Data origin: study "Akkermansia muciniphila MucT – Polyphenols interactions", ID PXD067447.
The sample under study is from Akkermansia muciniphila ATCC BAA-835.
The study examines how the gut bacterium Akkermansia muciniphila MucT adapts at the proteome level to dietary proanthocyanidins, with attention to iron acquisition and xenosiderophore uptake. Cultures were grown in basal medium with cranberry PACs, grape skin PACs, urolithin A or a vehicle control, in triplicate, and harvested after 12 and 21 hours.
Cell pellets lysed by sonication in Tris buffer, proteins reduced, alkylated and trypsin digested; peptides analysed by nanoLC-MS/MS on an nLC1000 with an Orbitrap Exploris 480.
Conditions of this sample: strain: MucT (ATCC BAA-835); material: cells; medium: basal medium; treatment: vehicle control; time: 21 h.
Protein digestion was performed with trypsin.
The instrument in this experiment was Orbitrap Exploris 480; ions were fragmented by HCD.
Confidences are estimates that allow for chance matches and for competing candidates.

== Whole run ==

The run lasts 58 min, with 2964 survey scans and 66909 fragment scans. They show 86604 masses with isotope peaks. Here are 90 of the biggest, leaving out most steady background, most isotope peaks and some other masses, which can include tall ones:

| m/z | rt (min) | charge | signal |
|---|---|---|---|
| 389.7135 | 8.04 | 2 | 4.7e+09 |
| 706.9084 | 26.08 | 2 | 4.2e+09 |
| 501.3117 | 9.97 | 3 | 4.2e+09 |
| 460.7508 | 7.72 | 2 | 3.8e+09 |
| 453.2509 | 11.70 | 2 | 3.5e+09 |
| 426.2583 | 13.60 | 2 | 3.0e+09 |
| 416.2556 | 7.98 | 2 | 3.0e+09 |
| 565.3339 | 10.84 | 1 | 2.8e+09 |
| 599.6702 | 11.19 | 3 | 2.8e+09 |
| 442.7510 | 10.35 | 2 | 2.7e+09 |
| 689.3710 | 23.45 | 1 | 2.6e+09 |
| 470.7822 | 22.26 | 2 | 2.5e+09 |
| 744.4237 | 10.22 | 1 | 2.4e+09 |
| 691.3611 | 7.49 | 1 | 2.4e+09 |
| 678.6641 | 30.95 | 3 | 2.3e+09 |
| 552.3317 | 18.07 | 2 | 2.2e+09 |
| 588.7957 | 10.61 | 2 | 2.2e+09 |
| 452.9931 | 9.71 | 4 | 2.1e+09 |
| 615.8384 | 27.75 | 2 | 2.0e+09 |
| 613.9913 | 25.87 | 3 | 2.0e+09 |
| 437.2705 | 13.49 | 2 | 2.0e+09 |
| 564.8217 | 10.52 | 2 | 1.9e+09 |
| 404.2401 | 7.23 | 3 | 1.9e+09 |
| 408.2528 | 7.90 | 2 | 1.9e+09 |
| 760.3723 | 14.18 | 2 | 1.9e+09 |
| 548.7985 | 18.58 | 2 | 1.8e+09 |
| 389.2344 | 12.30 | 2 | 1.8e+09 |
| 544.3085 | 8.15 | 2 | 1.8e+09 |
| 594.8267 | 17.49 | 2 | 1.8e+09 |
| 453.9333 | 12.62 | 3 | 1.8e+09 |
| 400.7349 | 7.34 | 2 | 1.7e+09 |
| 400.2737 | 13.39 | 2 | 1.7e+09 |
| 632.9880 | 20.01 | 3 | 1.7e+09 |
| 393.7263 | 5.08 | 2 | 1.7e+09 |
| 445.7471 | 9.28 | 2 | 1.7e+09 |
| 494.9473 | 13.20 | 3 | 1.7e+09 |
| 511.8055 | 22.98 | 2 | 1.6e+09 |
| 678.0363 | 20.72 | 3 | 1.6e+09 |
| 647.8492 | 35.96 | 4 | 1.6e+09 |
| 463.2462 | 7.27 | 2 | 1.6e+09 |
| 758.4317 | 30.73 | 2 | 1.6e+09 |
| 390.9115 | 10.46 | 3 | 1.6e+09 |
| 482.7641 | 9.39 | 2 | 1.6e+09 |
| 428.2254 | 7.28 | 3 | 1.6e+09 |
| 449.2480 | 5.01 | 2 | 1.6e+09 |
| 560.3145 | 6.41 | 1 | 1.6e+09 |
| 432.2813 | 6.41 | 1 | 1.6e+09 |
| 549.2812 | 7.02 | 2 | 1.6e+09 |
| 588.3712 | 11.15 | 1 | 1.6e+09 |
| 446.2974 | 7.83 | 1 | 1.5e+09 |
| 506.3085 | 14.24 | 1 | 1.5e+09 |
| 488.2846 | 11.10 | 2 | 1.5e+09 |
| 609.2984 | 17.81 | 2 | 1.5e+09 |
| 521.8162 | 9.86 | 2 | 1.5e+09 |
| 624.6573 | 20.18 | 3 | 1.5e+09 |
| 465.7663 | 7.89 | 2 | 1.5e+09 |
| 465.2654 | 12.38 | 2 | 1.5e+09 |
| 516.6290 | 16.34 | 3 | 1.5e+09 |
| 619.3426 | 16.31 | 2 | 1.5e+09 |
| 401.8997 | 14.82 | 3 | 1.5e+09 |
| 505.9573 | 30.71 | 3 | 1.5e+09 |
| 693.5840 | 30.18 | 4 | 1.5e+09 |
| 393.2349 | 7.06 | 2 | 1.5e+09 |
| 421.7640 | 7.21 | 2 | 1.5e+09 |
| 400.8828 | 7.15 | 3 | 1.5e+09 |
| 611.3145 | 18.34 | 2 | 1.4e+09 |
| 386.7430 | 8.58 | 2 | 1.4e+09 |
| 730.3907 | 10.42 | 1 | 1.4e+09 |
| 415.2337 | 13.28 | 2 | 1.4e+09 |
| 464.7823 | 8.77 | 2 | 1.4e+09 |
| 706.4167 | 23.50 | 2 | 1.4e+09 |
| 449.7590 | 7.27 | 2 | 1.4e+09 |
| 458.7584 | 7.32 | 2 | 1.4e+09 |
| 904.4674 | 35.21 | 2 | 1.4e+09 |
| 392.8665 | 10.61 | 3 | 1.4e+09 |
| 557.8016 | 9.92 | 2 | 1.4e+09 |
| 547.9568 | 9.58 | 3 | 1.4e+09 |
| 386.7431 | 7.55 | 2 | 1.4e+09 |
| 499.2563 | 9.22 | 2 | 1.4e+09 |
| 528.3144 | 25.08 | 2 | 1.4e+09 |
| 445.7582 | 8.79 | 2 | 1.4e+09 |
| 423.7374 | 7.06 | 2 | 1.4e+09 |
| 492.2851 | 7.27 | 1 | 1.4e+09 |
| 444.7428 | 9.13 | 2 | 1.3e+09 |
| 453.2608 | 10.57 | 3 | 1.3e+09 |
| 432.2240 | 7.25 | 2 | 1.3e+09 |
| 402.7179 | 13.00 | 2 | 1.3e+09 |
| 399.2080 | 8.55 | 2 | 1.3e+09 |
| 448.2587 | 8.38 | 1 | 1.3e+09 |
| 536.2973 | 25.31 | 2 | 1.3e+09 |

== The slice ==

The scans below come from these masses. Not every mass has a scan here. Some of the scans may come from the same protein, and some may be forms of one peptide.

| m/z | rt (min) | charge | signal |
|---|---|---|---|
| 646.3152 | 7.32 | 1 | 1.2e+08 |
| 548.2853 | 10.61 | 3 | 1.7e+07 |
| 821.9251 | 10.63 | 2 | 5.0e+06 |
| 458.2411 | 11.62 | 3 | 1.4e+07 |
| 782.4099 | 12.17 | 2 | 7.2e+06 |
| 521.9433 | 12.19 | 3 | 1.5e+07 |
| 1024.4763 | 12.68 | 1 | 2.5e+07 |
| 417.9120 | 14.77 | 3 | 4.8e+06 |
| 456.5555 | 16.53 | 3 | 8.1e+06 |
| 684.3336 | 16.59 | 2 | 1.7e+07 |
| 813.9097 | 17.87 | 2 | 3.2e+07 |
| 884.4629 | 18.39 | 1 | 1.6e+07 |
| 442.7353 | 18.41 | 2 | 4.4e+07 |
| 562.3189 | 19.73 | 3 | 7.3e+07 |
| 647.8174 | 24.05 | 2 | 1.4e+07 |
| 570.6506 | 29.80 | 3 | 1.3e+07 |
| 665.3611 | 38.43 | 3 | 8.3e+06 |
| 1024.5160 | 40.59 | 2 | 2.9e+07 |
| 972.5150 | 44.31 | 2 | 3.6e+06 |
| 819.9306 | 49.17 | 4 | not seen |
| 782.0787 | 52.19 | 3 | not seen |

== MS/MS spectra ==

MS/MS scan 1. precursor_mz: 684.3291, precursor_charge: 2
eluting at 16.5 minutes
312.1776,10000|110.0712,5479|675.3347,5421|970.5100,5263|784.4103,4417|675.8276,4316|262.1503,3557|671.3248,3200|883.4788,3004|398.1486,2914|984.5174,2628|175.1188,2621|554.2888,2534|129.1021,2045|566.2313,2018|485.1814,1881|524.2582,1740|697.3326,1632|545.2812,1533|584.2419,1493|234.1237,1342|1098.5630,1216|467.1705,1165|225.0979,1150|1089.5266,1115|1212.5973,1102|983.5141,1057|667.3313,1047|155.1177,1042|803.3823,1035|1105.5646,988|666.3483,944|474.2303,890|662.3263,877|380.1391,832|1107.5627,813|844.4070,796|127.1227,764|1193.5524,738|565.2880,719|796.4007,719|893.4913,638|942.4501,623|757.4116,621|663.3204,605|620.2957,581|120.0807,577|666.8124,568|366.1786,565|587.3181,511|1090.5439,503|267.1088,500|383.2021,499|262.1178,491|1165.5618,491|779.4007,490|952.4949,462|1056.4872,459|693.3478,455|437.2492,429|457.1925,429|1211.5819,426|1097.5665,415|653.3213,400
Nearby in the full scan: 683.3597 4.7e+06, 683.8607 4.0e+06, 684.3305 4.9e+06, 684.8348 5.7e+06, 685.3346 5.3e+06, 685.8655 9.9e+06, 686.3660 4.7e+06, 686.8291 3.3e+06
Identified fragments:
312.1776 y2
110.0712 imm H
970.5100 y8
784.4103 y6
671.3248 y5
883.4788 y7
398.1486 b3
175.1188 y1
554.2888 y9(2+)
485.1814 b4
524.2582 y4
697.3326 b6
545.2812 y9-18(2+)
467.1705 b4-18
225.0979 HS internal
380.1391 b3-18
1107.5627 y9
844.4070 b7
1193.5524 b10
120.0807 imm F
1090.5439 y9-17
267.1088 EH internal
952.4949 y8-18
1056.4872 b9
437.2492 HSVI internal
653.3213 y5-18
Candidates, best first:
1) MEHSVIFPDHR (confident)
Source protein: Aldo/keto reductase (Amuc_1775, B2UMN7)

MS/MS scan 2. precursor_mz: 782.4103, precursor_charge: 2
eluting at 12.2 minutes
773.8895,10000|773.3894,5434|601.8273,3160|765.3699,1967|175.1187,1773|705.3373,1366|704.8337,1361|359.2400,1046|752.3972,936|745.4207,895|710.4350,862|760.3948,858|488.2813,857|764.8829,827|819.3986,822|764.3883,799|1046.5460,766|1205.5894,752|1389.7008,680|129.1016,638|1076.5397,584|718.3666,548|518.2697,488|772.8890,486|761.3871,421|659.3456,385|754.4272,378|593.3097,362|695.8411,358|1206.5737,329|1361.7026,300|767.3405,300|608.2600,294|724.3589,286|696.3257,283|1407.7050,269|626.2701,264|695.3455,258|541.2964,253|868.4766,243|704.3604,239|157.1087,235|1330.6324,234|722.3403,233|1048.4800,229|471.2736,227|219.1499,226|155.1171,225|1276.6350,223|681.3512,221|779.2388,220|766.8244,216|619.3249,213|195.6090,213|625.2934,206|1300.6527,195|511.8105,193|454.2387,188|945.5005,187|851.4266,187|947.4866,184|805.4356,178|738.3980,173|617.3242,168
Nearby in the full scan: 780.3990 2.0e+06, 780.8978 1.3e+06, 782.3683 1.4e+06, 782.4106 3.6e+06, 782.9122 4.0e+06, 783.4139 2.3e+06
Identified fragments:
773.8895 parent-17(2+)
601.8273 y10(2+)
175.1187 y1
359.2400 y3
745.4207 y6
488.2813 y4
819.3986 b7
1046.5460 y9
1205.5894 b10
1389.7008 b12
1076.5397 b9
518.2697 b4
659.3456 y11(2+)
593.3097 y10-17(2+)
695.8411 b12(2+) isotope
1361.7026 a12
724.3589 y12-17(2+)
695.3455 b12(2+)
157.1087 y1-18
219.1499 a2
619.3249 b5
1300.6527 y11-17
945.5005 y8
947.4866 b8
617.3242 y5
Candidates, best first:
1) VFDRTAEKEEALR (confident)
Source protein: histidine kinase (Amuc_0858, B2UQF6)

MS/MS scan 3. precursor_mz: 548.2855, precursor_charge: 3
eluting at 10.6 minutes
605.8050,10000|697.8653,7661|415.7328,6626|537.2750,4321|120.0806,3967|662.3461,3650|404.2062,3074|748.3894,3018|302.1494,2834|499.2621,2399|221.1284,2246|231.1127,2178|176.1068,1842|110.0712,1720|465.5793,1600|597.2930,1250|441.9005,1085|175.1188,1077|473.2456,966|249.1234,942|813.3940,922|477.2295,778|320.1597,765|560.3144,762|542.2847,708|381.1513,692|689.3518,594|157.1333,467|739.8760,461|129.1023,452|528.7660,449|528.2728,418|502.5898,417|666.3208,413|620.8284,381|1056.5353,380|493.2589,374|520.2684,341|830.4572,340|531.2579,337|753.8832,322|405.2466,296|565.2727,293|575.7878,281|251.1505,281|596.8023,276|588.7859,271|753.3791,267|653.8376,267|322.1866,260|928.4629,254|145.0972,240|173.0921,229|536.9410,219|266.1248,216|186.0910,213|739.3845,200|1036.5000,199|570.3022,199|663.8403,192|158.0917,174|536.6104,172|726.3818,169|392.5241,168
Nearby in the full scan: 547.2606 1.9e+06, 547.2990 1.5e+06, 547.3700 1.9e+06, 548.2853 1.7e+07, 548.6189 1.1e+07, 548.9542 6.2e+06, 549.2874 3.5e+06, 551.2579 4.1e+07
Identified fragments:
605.8050 y11(2+)
697.8653 y13(2+)
415.7328 y8(2+)
537.2750 y10(2+)
120.0806 imm F
662.3461 y12(2+)
748.3894 y14(2+)
302.1494 b3-18
499.2621 y14(3+)
221.1284 a2
231.1127 b2-18
110.0712 imm H
465.5793 y13(3+)
597.2930 y11-17(2+)
441.9005 y12(3+)
175.1188 y1
473.2456 y9(2+)
249.1234 b2
813.3940 b7
320.1597 b3
560.3144 y6
542.2847 parent-18(3+)
381.1513 HQD internal
689.3518 y13-17(2+)
739.8760 y14-17(2+)
528.7660 y10-17(2+)
528.2728 y10-18(2+)
830.4572 y8
251.1505 IH internal
596.8023 y11-18(2+)
653.8376 y12-17(2+)
322.1866 AIH internal
928.4629 y9-17
145.0972 TA-28 internal
173.0921 TA internal
266.1248 HQ internal
739.3845 y14-18(2+)
570.3022 b5
158.0917 y1-17
Candidates, best first:
1) FTAIHQDNRGVSAAR (confident)
Source protein: Glycosyl transferase family 2 (Amuc_2094, B2UPM5)

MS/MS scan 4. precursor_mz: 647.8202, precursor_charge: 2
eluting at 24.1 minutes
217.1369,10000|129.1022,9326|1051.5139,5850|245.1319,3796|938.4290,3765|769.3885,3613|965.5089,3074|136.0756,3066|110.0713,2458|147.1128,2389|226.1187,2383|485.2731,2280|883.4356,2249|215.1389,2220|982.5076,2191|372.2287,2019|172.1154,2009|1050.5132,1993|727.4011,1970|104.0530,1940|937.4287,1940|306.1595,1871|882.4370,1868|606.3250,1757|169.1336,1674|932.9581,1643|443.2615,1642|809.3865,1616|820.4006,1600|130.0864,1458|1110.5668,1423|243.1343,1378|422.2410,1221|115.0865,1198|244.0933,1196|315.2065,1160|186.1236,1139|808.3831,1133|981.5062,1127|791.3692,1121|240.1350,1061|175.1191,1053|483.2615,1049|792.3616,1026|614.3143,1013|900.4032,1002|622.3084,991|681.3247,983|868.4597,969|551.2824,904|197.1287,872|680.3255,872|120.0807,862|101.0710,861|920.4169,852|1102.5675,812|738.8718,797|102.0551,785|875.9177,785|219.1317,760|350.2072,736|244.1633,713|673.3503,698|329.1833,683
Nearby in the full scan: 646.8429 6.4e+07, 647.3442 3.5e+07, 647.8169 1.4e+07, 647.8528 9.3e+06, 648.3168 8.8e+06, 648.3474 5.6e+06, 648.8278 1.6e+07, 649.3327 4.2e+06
Identified fragments:
217.1369 a2
129.1022 y1-18
245.1319 b2
147.1128 y1
1050.5132 y8
104.0530 imm M
937.4287 y7
130.0864 y1-17
422.2410 y3
808.3831 y6
551.2824 y4
680.3255 y5
120.0807 imm F
101.0710 imm Q
102.0551 imm E
Candidates, best first:
1) MIIEQEEFQK (confident)
Source protein: histidine kinase (Amuc_0858, B2UQF6)
Probably mixed in: LEKGEGLPQYMKDHPVYYAGPAK (4+, m/z 648.58): b2 243.1343, y5 443.2615, y6 606.3250, b6 614.3143, b7 727.4011, y7 769.3885, y8 868.4597, y9 965.5089, y10 1102.5675

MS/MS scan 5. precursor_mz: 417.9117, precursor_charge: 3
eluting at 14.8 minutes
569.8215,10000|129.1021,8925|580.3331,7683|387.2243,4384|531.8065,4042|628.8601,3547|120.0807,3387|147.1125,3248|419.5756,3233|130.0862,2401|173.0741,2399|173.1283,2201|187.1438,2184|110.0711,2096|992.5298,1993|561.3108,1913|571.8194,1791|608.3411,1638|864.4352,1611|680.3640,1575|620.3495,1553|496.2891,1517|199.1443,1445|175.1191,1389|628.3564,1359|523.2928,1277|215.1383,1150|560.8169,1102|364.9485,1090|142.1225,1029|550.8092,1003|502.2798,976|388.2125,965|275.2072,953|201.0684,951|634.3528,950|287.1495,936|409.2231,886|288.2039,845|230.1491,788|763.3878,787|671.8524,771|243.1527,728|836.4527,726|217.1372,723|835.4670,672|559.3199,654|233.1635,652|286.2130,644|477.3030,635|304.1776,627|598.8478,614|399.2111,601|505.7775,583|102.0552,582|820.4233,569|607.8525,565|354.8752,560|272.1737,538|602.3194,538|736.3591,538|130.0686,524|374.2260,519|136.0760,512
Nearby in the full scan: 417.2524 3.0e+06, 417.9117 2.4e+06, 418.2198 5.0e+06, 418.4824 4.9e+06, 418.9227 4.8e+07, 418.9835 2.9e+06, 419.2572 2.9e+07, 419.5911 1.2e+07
Identified fragments:
569.8215 y9(2+)
129.1021 y1-18
120.0807 imm F
147.1125 y1
130.0862 y1-17
561.3108 y9-17(2+)
496.2891 y8(2+)
628.3564 b5
560.8169 y9-18(2+)
388.2125 b6(2+)
275.2072 y2
230.1491 y4-18(2+)
835.4670 y7
233.1635 a2
477.3030 y4
304.1776 y5-17(2+)
Candidates, best first:
1) IFRPNFTTKK (confident)
Source protein: histidine kinase (Amuc_0858, B2UQF6)

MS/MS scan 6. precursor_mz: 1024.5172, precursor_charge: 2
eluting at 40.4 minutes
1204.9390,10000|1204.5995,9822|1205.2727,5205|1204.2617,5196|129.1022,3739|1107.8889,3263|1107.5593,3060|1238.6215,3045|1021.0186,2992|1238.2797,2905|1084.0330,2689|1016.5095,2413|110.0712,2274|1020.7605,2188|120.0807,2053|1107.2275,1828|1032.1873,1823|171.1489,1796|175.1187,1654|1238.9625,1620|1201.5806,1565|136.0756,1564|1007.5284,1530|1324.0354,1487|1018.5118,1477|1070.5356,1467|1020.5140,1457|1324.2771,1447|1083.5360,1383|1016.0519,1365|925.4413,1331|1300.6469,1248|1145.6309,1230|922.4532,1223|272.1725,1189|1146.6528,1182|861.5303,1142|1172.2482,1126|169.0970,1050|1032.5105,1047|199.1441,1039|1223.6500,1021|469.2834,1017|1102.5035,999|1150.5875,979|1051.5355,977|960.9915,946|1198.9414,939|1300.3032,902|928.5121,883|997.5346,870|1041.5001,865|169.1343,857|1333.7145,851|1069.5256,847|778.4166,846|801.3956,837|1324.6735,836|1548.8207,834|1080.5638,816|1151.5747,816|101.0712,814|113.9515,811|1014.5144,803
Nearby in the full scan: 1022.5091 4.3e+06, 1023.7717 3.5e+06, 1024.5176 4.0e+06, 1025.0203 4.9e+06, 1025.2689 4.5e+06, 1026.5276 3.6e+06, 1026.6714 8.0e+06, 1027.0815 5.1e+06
Identified fragments: no ion series assigned
Candidates, best first: unidentified

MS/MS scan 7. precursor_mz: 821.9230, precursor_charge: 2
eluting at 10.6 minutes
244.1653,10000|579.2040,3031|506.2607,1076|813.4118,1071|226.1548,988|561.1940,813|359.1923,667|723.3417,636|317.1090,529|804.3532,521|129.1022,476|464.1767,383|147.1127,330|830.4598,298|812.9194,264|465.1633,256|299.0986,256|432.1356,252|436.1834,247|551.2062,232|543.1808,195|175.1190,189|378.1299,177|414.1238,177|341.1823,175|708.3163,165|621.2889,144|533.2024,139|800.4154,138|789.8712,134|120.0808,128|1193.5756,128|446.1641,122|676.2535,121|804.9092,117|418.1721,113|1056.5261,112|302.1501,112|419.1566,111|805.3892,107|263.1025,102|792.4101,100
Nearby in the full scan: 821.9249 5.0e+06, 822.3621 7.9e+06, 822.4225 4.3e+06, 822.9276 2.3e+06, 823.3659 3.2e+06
Identified fragments:
813.4118 parent-17(2+)
830.4598 y8
812.9194 parent-18(2+)
175.1190 y1
120.0808 imm F
1193.5756 y11-17
1056.5261 y10-17
302.1501 b3-18
Candidates, best first:
1) FTAIHQDNRGVSAAR (tentative)
Source protein: Glycosyl transferase family 2 (Amuc_2094, B2UPM5), if the peptide is right

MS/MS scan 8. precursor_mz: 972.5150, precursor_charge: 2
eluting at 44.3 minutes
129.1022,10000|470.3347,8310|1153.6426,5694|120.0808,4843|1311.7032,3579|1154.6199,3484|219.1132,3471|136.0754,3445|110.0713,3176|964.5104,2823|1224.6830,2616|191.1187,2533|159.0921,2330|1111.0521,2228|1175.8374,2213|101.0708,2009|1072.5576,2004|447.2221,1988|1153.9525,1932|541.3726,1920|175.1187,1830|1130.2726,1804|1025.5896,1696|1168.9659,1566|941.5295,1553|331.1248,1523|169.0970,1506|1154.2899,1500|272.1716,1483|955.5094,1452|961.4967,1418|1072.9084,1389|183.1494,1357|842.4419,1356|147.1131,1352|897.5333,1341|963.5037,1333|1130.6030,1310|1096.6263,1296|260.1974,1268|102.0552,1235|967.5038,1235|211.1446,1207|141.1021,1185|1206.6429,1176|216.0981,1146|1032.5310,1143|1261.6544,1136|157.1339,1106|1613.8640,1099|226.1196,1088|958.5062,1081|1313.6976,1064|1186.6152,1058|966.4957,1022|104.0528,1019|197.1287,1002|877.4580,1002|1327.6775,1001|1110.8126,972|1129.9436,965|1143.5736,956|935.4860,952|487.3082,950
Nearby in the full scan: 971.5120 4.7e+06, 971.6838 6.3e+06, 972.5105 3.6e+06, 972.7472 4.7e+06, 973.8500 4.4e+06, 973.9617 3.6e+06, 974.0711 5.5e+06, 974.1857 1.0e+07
Identified fragments:
129.1022 y1-18
470.3347 y4
1153.6426 y11
120.0808 imm F
1311.7032 y13
219.1132 b2
1224.6830 y12
191.1187 a2
159.0921 imm W
101.0708 imm Q
447.2221 b4
541.3726 y5
1025.5896 y9
147.1131 y1
897.5333 y8
963.5037 parent-18(2+)
1096.6263 y10
260.1974 y2
102.0552 imm E
216.0981 SAG internal
Candidates, best first:
1) AFIDWSAGAQENLAPLLK (confident)
Source protein: AB hydrolase-1 domain-containing protein (Amuc_1017, B2UQV8)

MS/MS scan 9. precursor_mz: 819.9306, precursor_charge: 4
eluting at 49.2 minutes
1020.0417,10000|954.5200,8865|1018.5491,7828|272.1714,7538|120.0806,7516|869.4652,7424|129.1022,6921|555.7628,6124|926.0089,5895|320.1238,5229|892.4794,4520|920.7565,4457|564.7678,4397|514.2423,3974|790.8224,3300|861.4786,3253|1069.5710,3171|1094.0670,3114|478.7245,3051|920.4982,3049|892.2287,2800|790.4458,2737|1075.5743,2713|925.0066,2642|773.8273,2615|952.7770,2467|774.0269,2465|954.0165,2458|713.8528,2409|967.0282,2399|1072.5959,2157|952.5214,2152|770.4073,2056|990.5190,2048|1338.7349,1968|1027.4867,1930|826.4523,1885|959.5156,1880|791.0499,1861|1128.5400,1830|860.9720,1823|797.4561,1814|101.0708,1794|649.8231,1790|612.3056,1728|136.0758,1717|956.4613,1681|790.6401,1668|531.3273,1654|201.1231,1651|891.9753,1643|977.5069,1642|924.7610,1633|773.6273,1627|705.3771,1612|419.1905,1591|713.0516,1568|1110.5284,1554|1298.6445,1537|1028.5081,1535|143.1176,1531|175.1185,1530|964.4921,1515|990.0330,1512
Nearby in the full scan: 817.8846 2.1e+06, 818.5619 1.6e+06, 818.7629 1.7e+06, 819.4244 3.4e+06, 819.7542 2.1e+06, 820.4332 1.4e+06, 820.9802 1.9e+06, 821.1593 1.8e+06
Identified fragments:
1018.5491 y20(2+)
869.4652 y17(2+)
555.7628 b10-18(2+)
926.0089 y18(2+)
564.7678 b10(2+)
514.2423 b9(2+)
478.7245 b8(2+)
790.4458 y15(2+)
713.8528 b13(2+)
1072.5959 y10
770.4073 b14(2+)
1338.7349 y12
1027.4867 b9
959.5156 y9
1128.5400 b10
101.0708 imm Q
649.8231 b12(2+)
612.3056 b11-18(2+)
956.4613 b8
531.3273 y5
705.3771 y13(2+)
1110.5284 b10-18
1298.6445 b12
175.1185 y1
990.0330 y19(2+)
Candidates, best first:
1) MLHRSEMAATLGQLSAGIAHELNNSLGVLSR (fairly confident)
Source protein: histidine kinase (Amuc_0858, B2UQF6)

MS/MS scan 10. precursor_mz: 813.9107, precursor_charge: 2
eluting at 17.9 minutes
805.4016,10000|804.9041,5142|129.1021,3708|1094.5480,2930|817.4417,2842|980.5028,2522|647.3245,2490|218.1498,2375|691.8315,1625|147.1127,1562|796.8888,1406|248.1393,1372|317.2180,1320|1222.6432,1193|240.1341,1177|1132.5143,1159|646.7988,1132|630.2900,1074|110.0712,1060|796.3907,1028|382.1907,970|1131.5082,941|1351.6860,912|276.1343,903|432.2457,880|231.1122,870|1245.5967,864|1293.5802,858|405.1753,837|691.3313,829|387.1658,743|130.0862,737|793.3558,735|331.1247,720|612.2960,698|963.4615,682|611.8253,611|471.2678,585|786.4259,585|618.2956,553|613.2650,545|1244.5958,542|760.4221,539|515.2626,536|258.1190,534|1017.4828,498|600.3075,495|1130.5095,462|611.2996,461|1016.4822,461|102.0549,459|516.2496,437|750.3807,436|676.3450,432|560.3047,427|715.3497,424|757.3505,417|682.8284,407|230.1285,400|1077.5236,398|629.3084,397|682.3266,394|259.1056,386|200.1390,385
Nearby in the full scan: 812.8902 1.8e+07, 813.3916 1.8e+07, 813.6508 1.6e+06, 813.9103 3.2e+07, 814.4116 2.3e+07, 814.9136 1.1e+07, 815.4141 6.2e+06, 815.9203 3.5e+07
Identified fragments:
805.4016 parent-17(2+)
804.9041 parent-18(2+)
129.1021 y1-18
1094.5480 y10
817.4417 y8
218.1498 y2
147.1127 y1
248.1393 a2
317.2180 y3
1222.6432 y11
646.7988 b11-18(2+)
630.2900 b5-17
1351.6860 y12
276.1343 b2
432.2457 y4
1293.5802 b11-17
405.1753 b3
387.1658 b3-18
130.0862 y1-17
793.3558 b6-17
331.1247 SQD internal
963.4615 b8-17
611.8253 y11(2+)
760.4221 y7
515.2626 b4-18
102.0549 imm E
516.2496 b4-17
676.3450 y12(2+)
560.3047 y5
1077.5236 y10-17
629.3084 b5-18
259.1056 b2-17
200.1390 y2-18
Candidates, best first:
1) QFEKNYGLSQDVAK (confident)
Source protein: histidine kinase (Amuc_0858, B2UQF6)
Probably mixed in: IMHLDSVNDEPAQR (2+, m/z 812.89): b3 382.1907, y4 471.2678, y5 600.3075, y10 1130.5095

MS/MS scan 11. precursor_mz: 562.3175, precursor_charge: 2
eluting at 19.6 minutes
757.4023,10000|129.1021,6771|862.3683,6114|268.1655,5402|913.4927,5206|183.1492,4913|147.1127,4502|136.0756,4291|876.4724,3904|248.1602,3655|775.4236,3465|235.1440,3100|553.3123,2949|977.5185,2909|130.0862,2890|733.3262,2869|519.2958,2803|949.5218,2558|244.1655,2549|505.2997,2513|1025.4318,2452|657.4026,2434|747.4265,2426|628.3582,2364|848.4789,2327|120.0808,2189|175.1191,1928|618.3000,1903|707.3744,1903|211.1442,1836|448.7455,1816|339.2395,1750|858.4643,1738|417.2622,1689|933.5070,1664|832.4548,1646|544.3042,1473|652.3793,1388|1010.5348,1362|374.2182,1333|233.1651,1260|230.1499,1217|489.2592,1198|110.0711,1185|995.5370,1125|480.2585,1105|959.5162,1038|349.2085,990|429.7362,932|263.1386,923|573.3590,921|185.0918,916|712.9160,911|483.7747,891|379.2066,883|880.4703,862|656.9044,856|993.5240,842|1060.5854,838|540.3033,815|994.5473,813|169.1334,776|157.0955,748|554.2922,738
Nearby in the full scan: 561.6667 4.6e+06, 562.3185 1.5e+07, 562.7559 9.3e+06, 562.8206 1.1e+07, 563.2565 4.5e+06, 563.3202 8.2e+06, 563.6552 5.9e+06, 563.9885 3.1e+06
Compared with scan 5, the neutral mass is about 128.09 Da lighter. The peaks in common include that scan's b5 and y1. Shifted by that mass: scan 5's y4 to 349.2085 (y3 here), y7 to 707.3744 (y6 here).
Identified fragments:
129.1021 y1-18
147.1127 y1
876.4724 b7
248.1602 y2
775.4236 b6
553.3123 parent-18(2+)
977.5185 b8
130.0862 y1-17
949.5218 a8
747.4265 a6
628.3582 b5
848.4789 a7
120.0808 imm F
707.3744 y6
858.4643 b7-18
417.2622 b3
1010.5348 y8
233.1651 a2
230.1499 y2-18
489.2592 b8(2+)
480.2585 b8-18(2+)
959.5162 b8-18
349.2085 y3
429.7362 b7-18(2+)
379.2066 b6-18(2+)
993.5240 y8-17
Candidates, best first:
1) IFRPNFTTK (confident)
Source protein: histidine kinase (Amuc_0858, B2UQF6)
Probably mixed in: VYEDEGAWR (2+, m/z 562.76): y1 175.1191, b2 263.1386, y5 618.3000, y6 733.3262, y7 862.3683, y8 1025.4318

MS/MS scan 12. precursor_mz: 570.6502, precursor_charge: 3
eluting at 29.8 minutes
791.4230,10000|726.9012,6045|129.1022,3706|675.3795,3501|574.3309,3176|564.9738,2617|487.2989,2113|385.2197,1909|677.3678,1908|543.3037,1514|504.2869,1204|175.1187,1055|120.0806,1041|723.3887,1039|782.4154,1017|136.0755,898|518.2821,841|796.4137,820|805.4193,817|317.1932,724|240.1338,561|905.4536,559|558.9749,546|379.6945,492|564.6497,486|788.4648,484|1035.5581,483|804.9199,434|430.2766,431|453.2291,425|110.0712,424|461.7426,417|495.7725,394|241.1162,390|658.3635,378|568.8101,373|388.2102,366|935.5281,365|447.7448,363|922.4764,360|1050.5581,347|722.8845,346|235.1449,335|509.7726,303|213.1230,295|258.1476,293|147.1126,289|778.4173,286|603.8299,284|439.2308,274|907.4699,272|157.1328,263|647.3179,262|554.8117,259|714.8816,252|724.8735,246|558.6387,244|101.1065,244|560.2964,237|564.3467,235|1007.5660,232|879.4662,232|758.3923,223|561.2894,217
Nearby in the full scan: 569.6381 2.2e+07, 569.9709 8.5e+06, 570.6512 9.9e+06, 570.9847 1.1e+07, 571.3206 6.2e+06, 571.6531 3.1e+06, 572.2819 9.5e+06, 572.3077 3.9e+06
Identified fragments:
791.4230 y14(2+)
726.9012 y13(2+)
675.3795 y7
574.3309 y6
564.9738 parent-17(3+)
487.2989 y5
677.3678 y12(2+)
504.2869 b4
175.1187 y1
120.0806 imm F
782.4154 y14-18(2+)
518.2821 b8(2+)
317.1932 y3
240.1338 b2-18
905.4536 b7-17
379.6945 b6-17(2+)
564.6497 parent-18(3+)
788.4648 y8
1035.5581 b8
430.2766 y4
453.2291 b7-17(2+)
461.7426 b7(2+)
241.1162 b2-17
568.8101 b9(2+)
388.2102 b6(2+)
935.5281 y9
922.4764 b7
1050.5581 y10
509.7726 b8-17(2+)
258.1476 b2
603.8299 y11(2+)
101.1065 a1
560.2964 b9-17(2+)
1007.5660 a8
758.3923 b6-17
Candidates, best first:
1) KEVFRDFLTSGLAAR (confident)
Source protein: Glycosyl transferase family 2 (Amuc_2094, B2UPM5)

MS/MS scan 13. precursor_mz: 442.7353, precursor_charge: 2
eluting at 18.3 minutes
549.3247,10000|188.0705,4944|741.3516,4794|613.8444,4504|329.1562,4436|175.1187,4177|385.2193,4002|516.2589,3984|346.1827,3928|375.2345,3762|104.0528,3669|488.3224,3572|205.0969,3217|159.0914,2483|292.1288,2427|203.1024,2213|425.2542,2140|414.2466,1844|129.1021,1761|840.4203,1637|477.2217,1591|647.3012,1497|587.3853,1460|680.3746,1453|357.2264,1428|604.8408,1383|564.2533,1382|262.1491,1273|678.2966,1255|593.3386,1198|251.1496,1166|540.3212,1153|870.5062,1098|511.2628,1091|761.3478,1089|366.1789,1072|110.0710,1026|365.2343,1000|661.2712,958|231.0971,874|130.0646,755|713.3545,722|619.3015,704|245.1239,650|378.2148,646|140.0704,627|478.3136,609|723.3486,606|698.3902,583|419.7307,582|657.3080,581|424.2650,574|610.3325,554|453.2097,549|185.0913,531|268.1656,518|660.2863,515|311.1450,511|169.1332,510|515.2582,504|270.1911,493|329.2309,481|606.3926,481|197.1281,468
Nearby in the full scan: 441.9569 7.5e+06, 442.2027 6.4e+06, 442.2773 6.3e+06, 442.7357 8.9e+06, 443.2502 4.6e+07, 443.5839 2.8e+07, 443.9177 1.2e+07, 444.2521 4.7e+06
Identified fragments:
329.1562 y5(2+)
205.0969 y1
159.0914 imm W
292.1288 y2
680.3746 b6
593.3386 b5
110.0710 imm H
365.2343 b3
478.3136 b4
657.3080 y5
Candidates, best first:
1) KVHLDSW (confident)
Source protein: Aldo/keto reductase (Amuc_1775, B2UMN7)
Probably mixed in: RLDMMNSMGNR (3+, m/z 442.20): y1 175.1187, b2 270.1911, y3 346.1827, b3 385.2193, y4 477.2217, b4 516.2589, y5 564.2533, b5 647.3012, y6 678.2966, b6 761.3478

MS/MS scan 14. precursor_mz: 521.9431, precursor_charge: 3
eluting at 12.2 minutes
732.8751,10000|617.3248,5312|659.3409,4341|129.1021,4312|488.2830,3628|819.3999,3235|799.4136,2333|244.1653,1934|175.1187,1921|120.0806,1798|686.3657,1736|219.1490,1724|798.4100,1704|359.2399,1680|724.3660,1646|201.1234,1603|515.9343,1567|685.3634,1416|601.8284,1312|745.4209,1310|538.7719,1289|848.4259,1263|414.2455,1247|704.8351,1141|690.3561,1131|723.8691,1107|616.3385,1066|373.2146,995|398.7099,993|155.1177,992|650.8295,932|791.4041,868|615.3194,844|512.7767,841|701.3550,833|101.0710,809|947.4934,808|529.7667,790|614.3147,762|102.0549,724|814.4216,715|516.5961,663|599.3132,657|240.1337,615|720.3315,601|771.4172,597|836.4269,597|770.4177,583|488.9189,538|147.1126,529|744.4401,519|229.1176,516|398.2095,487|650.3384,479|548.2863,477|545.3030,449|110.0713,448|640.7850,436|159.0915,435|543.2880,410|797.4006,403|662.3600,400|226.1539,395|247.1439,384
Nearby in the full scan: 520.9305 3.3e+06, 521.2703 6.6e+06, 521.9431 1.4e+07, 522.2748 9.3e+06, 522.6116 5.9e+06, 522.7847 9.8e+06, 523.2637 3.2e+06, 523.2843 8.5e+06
The same neutral mass as scan 2, in a different charge state and at about the same time. Recurring here: that scan's b8, y1, y3, y4, y5, y6, y10(2+) and y11(2+).
Identified fragments:
732.8751 y12(2+)
617.3248 y5
659.3409 y11(2+)
488.2830 y4
819.3999 b7
175.1187 y1
120.0806 imm F
219.1490 a2
359.2399 y3
724.3660 y12-17(2+)
515.9343 parent-18(3+)
601.8284 y10(2+)
745.4209 y6
538.7719 b9(2+)
690.3561 b6
723.8691 y12-18(2+)
373.2146 y6(2+)
650.8295 y11-17(2+)
791.4041 a7
947.4934 b8
529.7667 b9-18(2+)
102.0549 imm E
599.3132 y5-18
488.9189 y12(3+)
650.3384 y11-18(2+)
662.3600 a6
247.1439 b2
Candidates, best first:
1) VFDRTAEKEEALR (confident)
Source protein: histidine kinase (Amuc_0858, B2UQF6)

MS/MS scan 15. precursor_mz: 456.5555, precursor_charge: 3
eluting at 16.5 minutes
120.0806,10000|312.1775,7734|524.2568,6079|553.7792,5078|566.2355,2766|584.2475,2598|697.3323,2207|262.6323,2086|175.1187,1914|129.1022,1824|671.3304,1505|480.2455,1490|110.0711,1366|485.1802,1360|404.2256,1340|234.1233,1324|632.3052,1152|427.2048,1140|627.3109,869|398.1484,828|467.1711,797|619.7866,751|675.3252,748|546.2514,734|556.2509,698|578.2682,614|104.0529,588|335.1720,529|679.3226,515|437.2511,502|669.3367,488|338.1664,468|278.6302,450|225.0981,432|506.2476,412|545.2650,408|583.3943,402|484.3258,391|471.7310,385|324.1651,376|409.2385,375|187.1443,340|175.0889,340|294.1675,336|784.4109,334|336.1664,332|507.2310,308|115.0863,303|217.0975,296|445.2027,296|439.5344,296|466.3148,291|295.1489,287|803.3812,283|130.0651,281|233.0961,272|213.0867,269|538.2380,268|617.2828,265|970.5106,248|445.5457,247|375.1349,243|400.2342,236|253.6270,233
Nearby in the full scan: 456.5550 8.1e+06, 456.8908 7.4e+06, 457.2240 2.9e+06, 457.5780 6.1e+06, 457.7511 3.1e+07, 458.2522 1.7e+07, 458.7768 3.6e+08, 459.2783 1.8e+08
Same neutral mass as scan 1, at another charge and at about the same time. Recurring here: scan 1's b4, b6, y1, y2, y4, y5, y6 and y8.
Identified fragments:
120.0806 imm F
312.1775 y2
524.2568 y4
566.2355 b5-18
584.2475 b5
697.3323 b6
262.6323 y4(2+)
175.1187 y1
671.3304 y5
110.0711 imm H
485.1802 b4
427.2048 y3
398.1484 b3
467.1711 b4-18
556.2509 a5
104.0529 imm M
679.3226 b6-18
437.2511 HSVI internal
669.3367 a6
225.0981 HS internal
506.2476 y4-18
324.1651 HSV internal
294.1675 y2-18
784.4109 y6
336.1664 y5(2+)
507.2310 y4-17
295.1489 y2-17
233.0961 a2
213.0867 PD internal
970.5106 y8
253.6270 y4-18(2+)
Candidates, best first:
1) MEHSVIFPDHR (confident)
Source protein: Aldo/keto reductase (Amuc_1775, B2UMN7)

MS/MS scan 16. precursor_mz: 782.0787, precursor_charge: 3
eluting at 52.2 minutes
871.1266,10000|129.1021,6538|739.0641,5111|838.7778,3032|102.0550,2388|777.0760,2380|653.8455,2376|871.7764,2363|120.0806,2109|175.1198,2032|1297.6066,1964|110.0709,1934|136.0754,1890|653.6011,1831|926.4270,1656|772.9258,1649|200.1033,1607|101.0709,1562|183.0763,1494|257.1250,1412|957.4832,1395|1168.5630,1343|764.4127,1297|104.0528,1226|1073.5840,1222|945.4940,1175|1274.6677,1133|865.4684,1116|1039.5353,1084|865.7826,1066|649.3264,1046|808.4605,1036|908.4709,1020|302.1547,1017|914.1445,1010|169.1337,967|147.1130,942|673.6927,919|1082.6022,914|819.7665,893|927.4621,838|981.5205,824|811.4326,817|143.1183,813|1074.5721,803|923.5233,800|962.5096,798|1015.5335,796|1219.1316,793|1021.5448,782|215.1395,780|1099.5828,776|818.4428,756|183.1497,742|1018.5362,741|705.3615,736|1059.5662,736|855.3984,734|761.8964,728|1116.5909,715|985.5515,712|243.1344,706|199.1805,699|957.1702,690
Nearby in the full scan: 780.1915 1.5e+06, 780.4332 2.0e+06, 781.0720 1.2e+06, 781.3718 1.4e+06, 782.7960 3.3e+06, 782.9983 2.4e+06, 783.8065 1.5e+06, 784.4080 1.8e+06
Identified fragments: no ion series assigned
Candidates, best first: no confident match
Part of the spectrum fits: SGGDEGRPVALEEPGQNPVSAAFRQVAEQCARVVLDR (5+, m/z 782.40): y1 175.1198, b9 855.3984, b10 926.4270, y9 1059.5662, b12 1168.5630, b13 1297.6066

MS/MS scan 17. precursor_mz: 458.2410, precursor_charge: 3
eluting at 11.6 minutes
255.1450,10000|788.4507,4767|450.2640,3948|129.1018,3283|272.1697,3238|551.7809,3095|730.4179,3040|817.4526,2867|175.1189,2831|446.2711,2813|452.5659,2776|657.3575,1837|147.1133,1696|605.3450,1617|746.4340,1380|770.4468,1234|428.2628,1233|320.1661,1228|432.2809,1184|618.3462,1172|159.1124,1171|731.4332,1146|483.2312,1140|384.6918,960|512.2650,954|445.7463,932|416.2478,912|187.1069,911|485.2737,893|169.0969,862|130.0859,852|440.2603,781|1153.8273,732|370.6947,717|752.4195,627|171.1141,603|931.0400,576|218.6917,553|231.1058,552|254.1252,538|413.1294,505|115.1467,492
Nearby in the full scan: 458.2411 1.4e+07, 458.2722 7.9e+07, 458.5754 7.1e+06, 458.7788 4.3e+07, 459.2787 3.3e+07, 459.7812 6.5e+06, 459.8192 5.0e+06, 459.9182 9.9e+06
Identified fragments:
551.7809 y9(2+)
175.1189 y1
452.5659 parent-17(3+)
605.3450 y5
320.1661 b5(2+)
483.2312 b4
384.6918 b6(2+)
445.7463 y7(2+)
254.1252 b2-17
Candidates, best first:
1) NRPDREPSVFR (confident)
Source protein: Two component transcriptional regulator, winged helix family (Amuc_0828, B2UQC6)

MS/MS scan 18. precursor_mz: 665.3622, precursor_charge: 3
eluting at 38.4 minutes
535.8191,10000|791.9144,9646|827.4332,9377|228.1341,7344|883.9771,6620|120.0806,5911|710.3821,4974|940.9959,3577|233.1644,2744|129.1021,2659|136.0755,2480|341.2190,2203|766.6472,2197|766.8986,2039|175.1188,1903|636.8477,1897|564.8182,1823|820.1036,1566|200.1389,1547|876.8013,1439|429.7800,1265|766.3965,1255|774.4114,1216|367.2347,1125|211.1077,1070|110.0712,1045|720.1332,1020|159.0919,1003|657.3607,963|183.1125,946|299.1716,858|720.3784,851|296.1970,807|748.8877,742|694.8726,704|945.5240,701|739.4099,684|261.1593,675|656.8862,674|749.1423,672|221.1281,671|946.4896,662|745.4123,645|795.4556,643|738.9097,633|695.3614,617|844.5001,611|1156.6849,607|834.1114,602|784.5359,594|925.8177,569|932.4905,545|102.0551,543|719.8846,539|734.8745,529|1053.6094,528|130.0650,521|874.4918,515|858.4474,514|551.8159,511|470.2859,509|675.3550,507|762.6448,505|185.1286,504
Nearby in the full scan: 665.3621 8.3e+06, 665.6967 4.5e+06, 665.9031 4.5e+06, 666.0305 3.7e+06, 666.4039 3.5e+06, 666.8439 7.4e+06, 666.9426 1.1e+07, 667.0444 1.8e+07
Identified fragments:
535.8191 y9(2+)
791.9144 y13(2+)
827.4332 y14(2+)
228.1341 b2
883.9771 y15(2+)
120.0806 imm F
710.3821 y12(2+)
940.9959 y16(2+)
136.0755 imm Y
341.2190 b3
175.1188 y1
636.8477 y11(2+)
200.1389 a2
429.7800 y7(2+)
211.1077 b2-17
299.1716 NLA internal
932.4905 y16-17(2+)
1053.6094 y9-17
858.4474 b15-17(2+)
185.1286 LA internal
Candidates, best first:
1) INLAYFSDPDRIITISR (confident)
Source protein: histidine kinase (Amuc_0858, B2UQF6)

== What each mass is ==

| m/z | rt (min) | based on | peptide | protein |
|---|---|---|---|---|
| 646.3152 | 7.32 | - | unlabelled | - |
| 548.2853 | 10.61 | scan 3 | FTAIHQDNRGVSAAR | Glycosyl transferase family 2 (B2UPM5) |
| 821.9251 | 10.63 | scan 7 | FTAIHQDNRGVSAAR (uncertain) | Glycosyl transferase family 2 (B2UPM5), if the peptide is right |
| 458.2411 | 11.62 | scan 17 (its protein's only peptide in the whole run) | NRPDREPSVFR | Two component transcriptional regulator, winged helix family (B2UQC6) (rests on one peptide) |
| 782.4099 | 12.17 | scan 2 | VFDRTAEKEEALR | histidine kinase (B2UQF6) |
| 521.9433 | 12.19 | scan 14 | VFDRTAEKEEALR | histidine kinase (B2UQF6) |
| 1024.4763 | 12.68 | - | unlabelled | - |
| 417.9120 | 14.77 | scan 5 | IFRPNFTTKK | histidine kinase (B2UQF6) |
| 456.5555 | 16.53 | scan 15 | MEHSVIFPDHR | Aldo/keto reductase (B2UMN7) |
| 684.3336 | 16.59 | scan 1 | MEHSVIFPDHR | Aldo/keto reductase (B2UMN7) |
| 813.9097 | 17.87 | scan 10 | QFEKNYGLSQDVAK | histidine kinase (B2UQF6) |
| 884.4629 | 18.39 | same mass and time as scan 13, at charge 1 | KVHLDSW | Aldo/keto reductase (B2UMN7) |
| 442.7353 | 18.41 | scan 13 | KVHLDSW | Aldo/keto reductase (B2UMN7) |
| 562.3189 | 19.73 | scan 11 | IFRPNFTTK | histidine kinase (B2UQF6) |
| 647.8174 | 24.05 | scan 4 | MIIEQEEFQK | histidine kinase (B2UQF6) |
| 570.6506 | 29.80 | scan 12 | KEVFRDFLTSGLAAR | Glycosyl transferase family 2 (B2UPM5) |
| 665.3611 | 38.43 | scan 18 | INLAYFSDPDRIITISR | histidine kinase (B2UQF6) |
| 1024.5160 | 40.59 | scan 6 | unlabelled | - |
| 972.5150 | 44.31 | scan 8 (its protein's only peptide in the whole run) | AFIDWSAGAQENLAPLLK | AB hydrolase-1 domain-containing protein (B2UQV8) (rests on one peptide) |
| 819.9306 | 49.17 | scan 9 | MLHRSEMAATLGQLSAGIAHELNNSLGVLSR | histidine kinase (B2UQF6) |
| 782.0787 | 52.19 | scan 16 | unlabelled | - |

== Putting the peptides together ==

- Scans 1, 13 and 15: 2 peptides of Aldo/keto reductase (Amuc_1775, B2UMN7). These scans cover residues 2-12 and 270-276 of its 276 residues.
- Scans 2, 4, 5, 9, 10, 11, 14 and 18: 7 peptides of histidine kinase (Amuc_0858, B2UQF6). These scans cover residues 1-10, 15-31, 146-189, 234-247 and 422-431 of its 480 residues.
- Scans 3 and 12: 2 peptides of Glycosyl transferase family 2 (Amuc_2094, B2UPM5). These scans cover residues 60-74 and 285-299 of its 334 residues. Scan 7 may belong here too.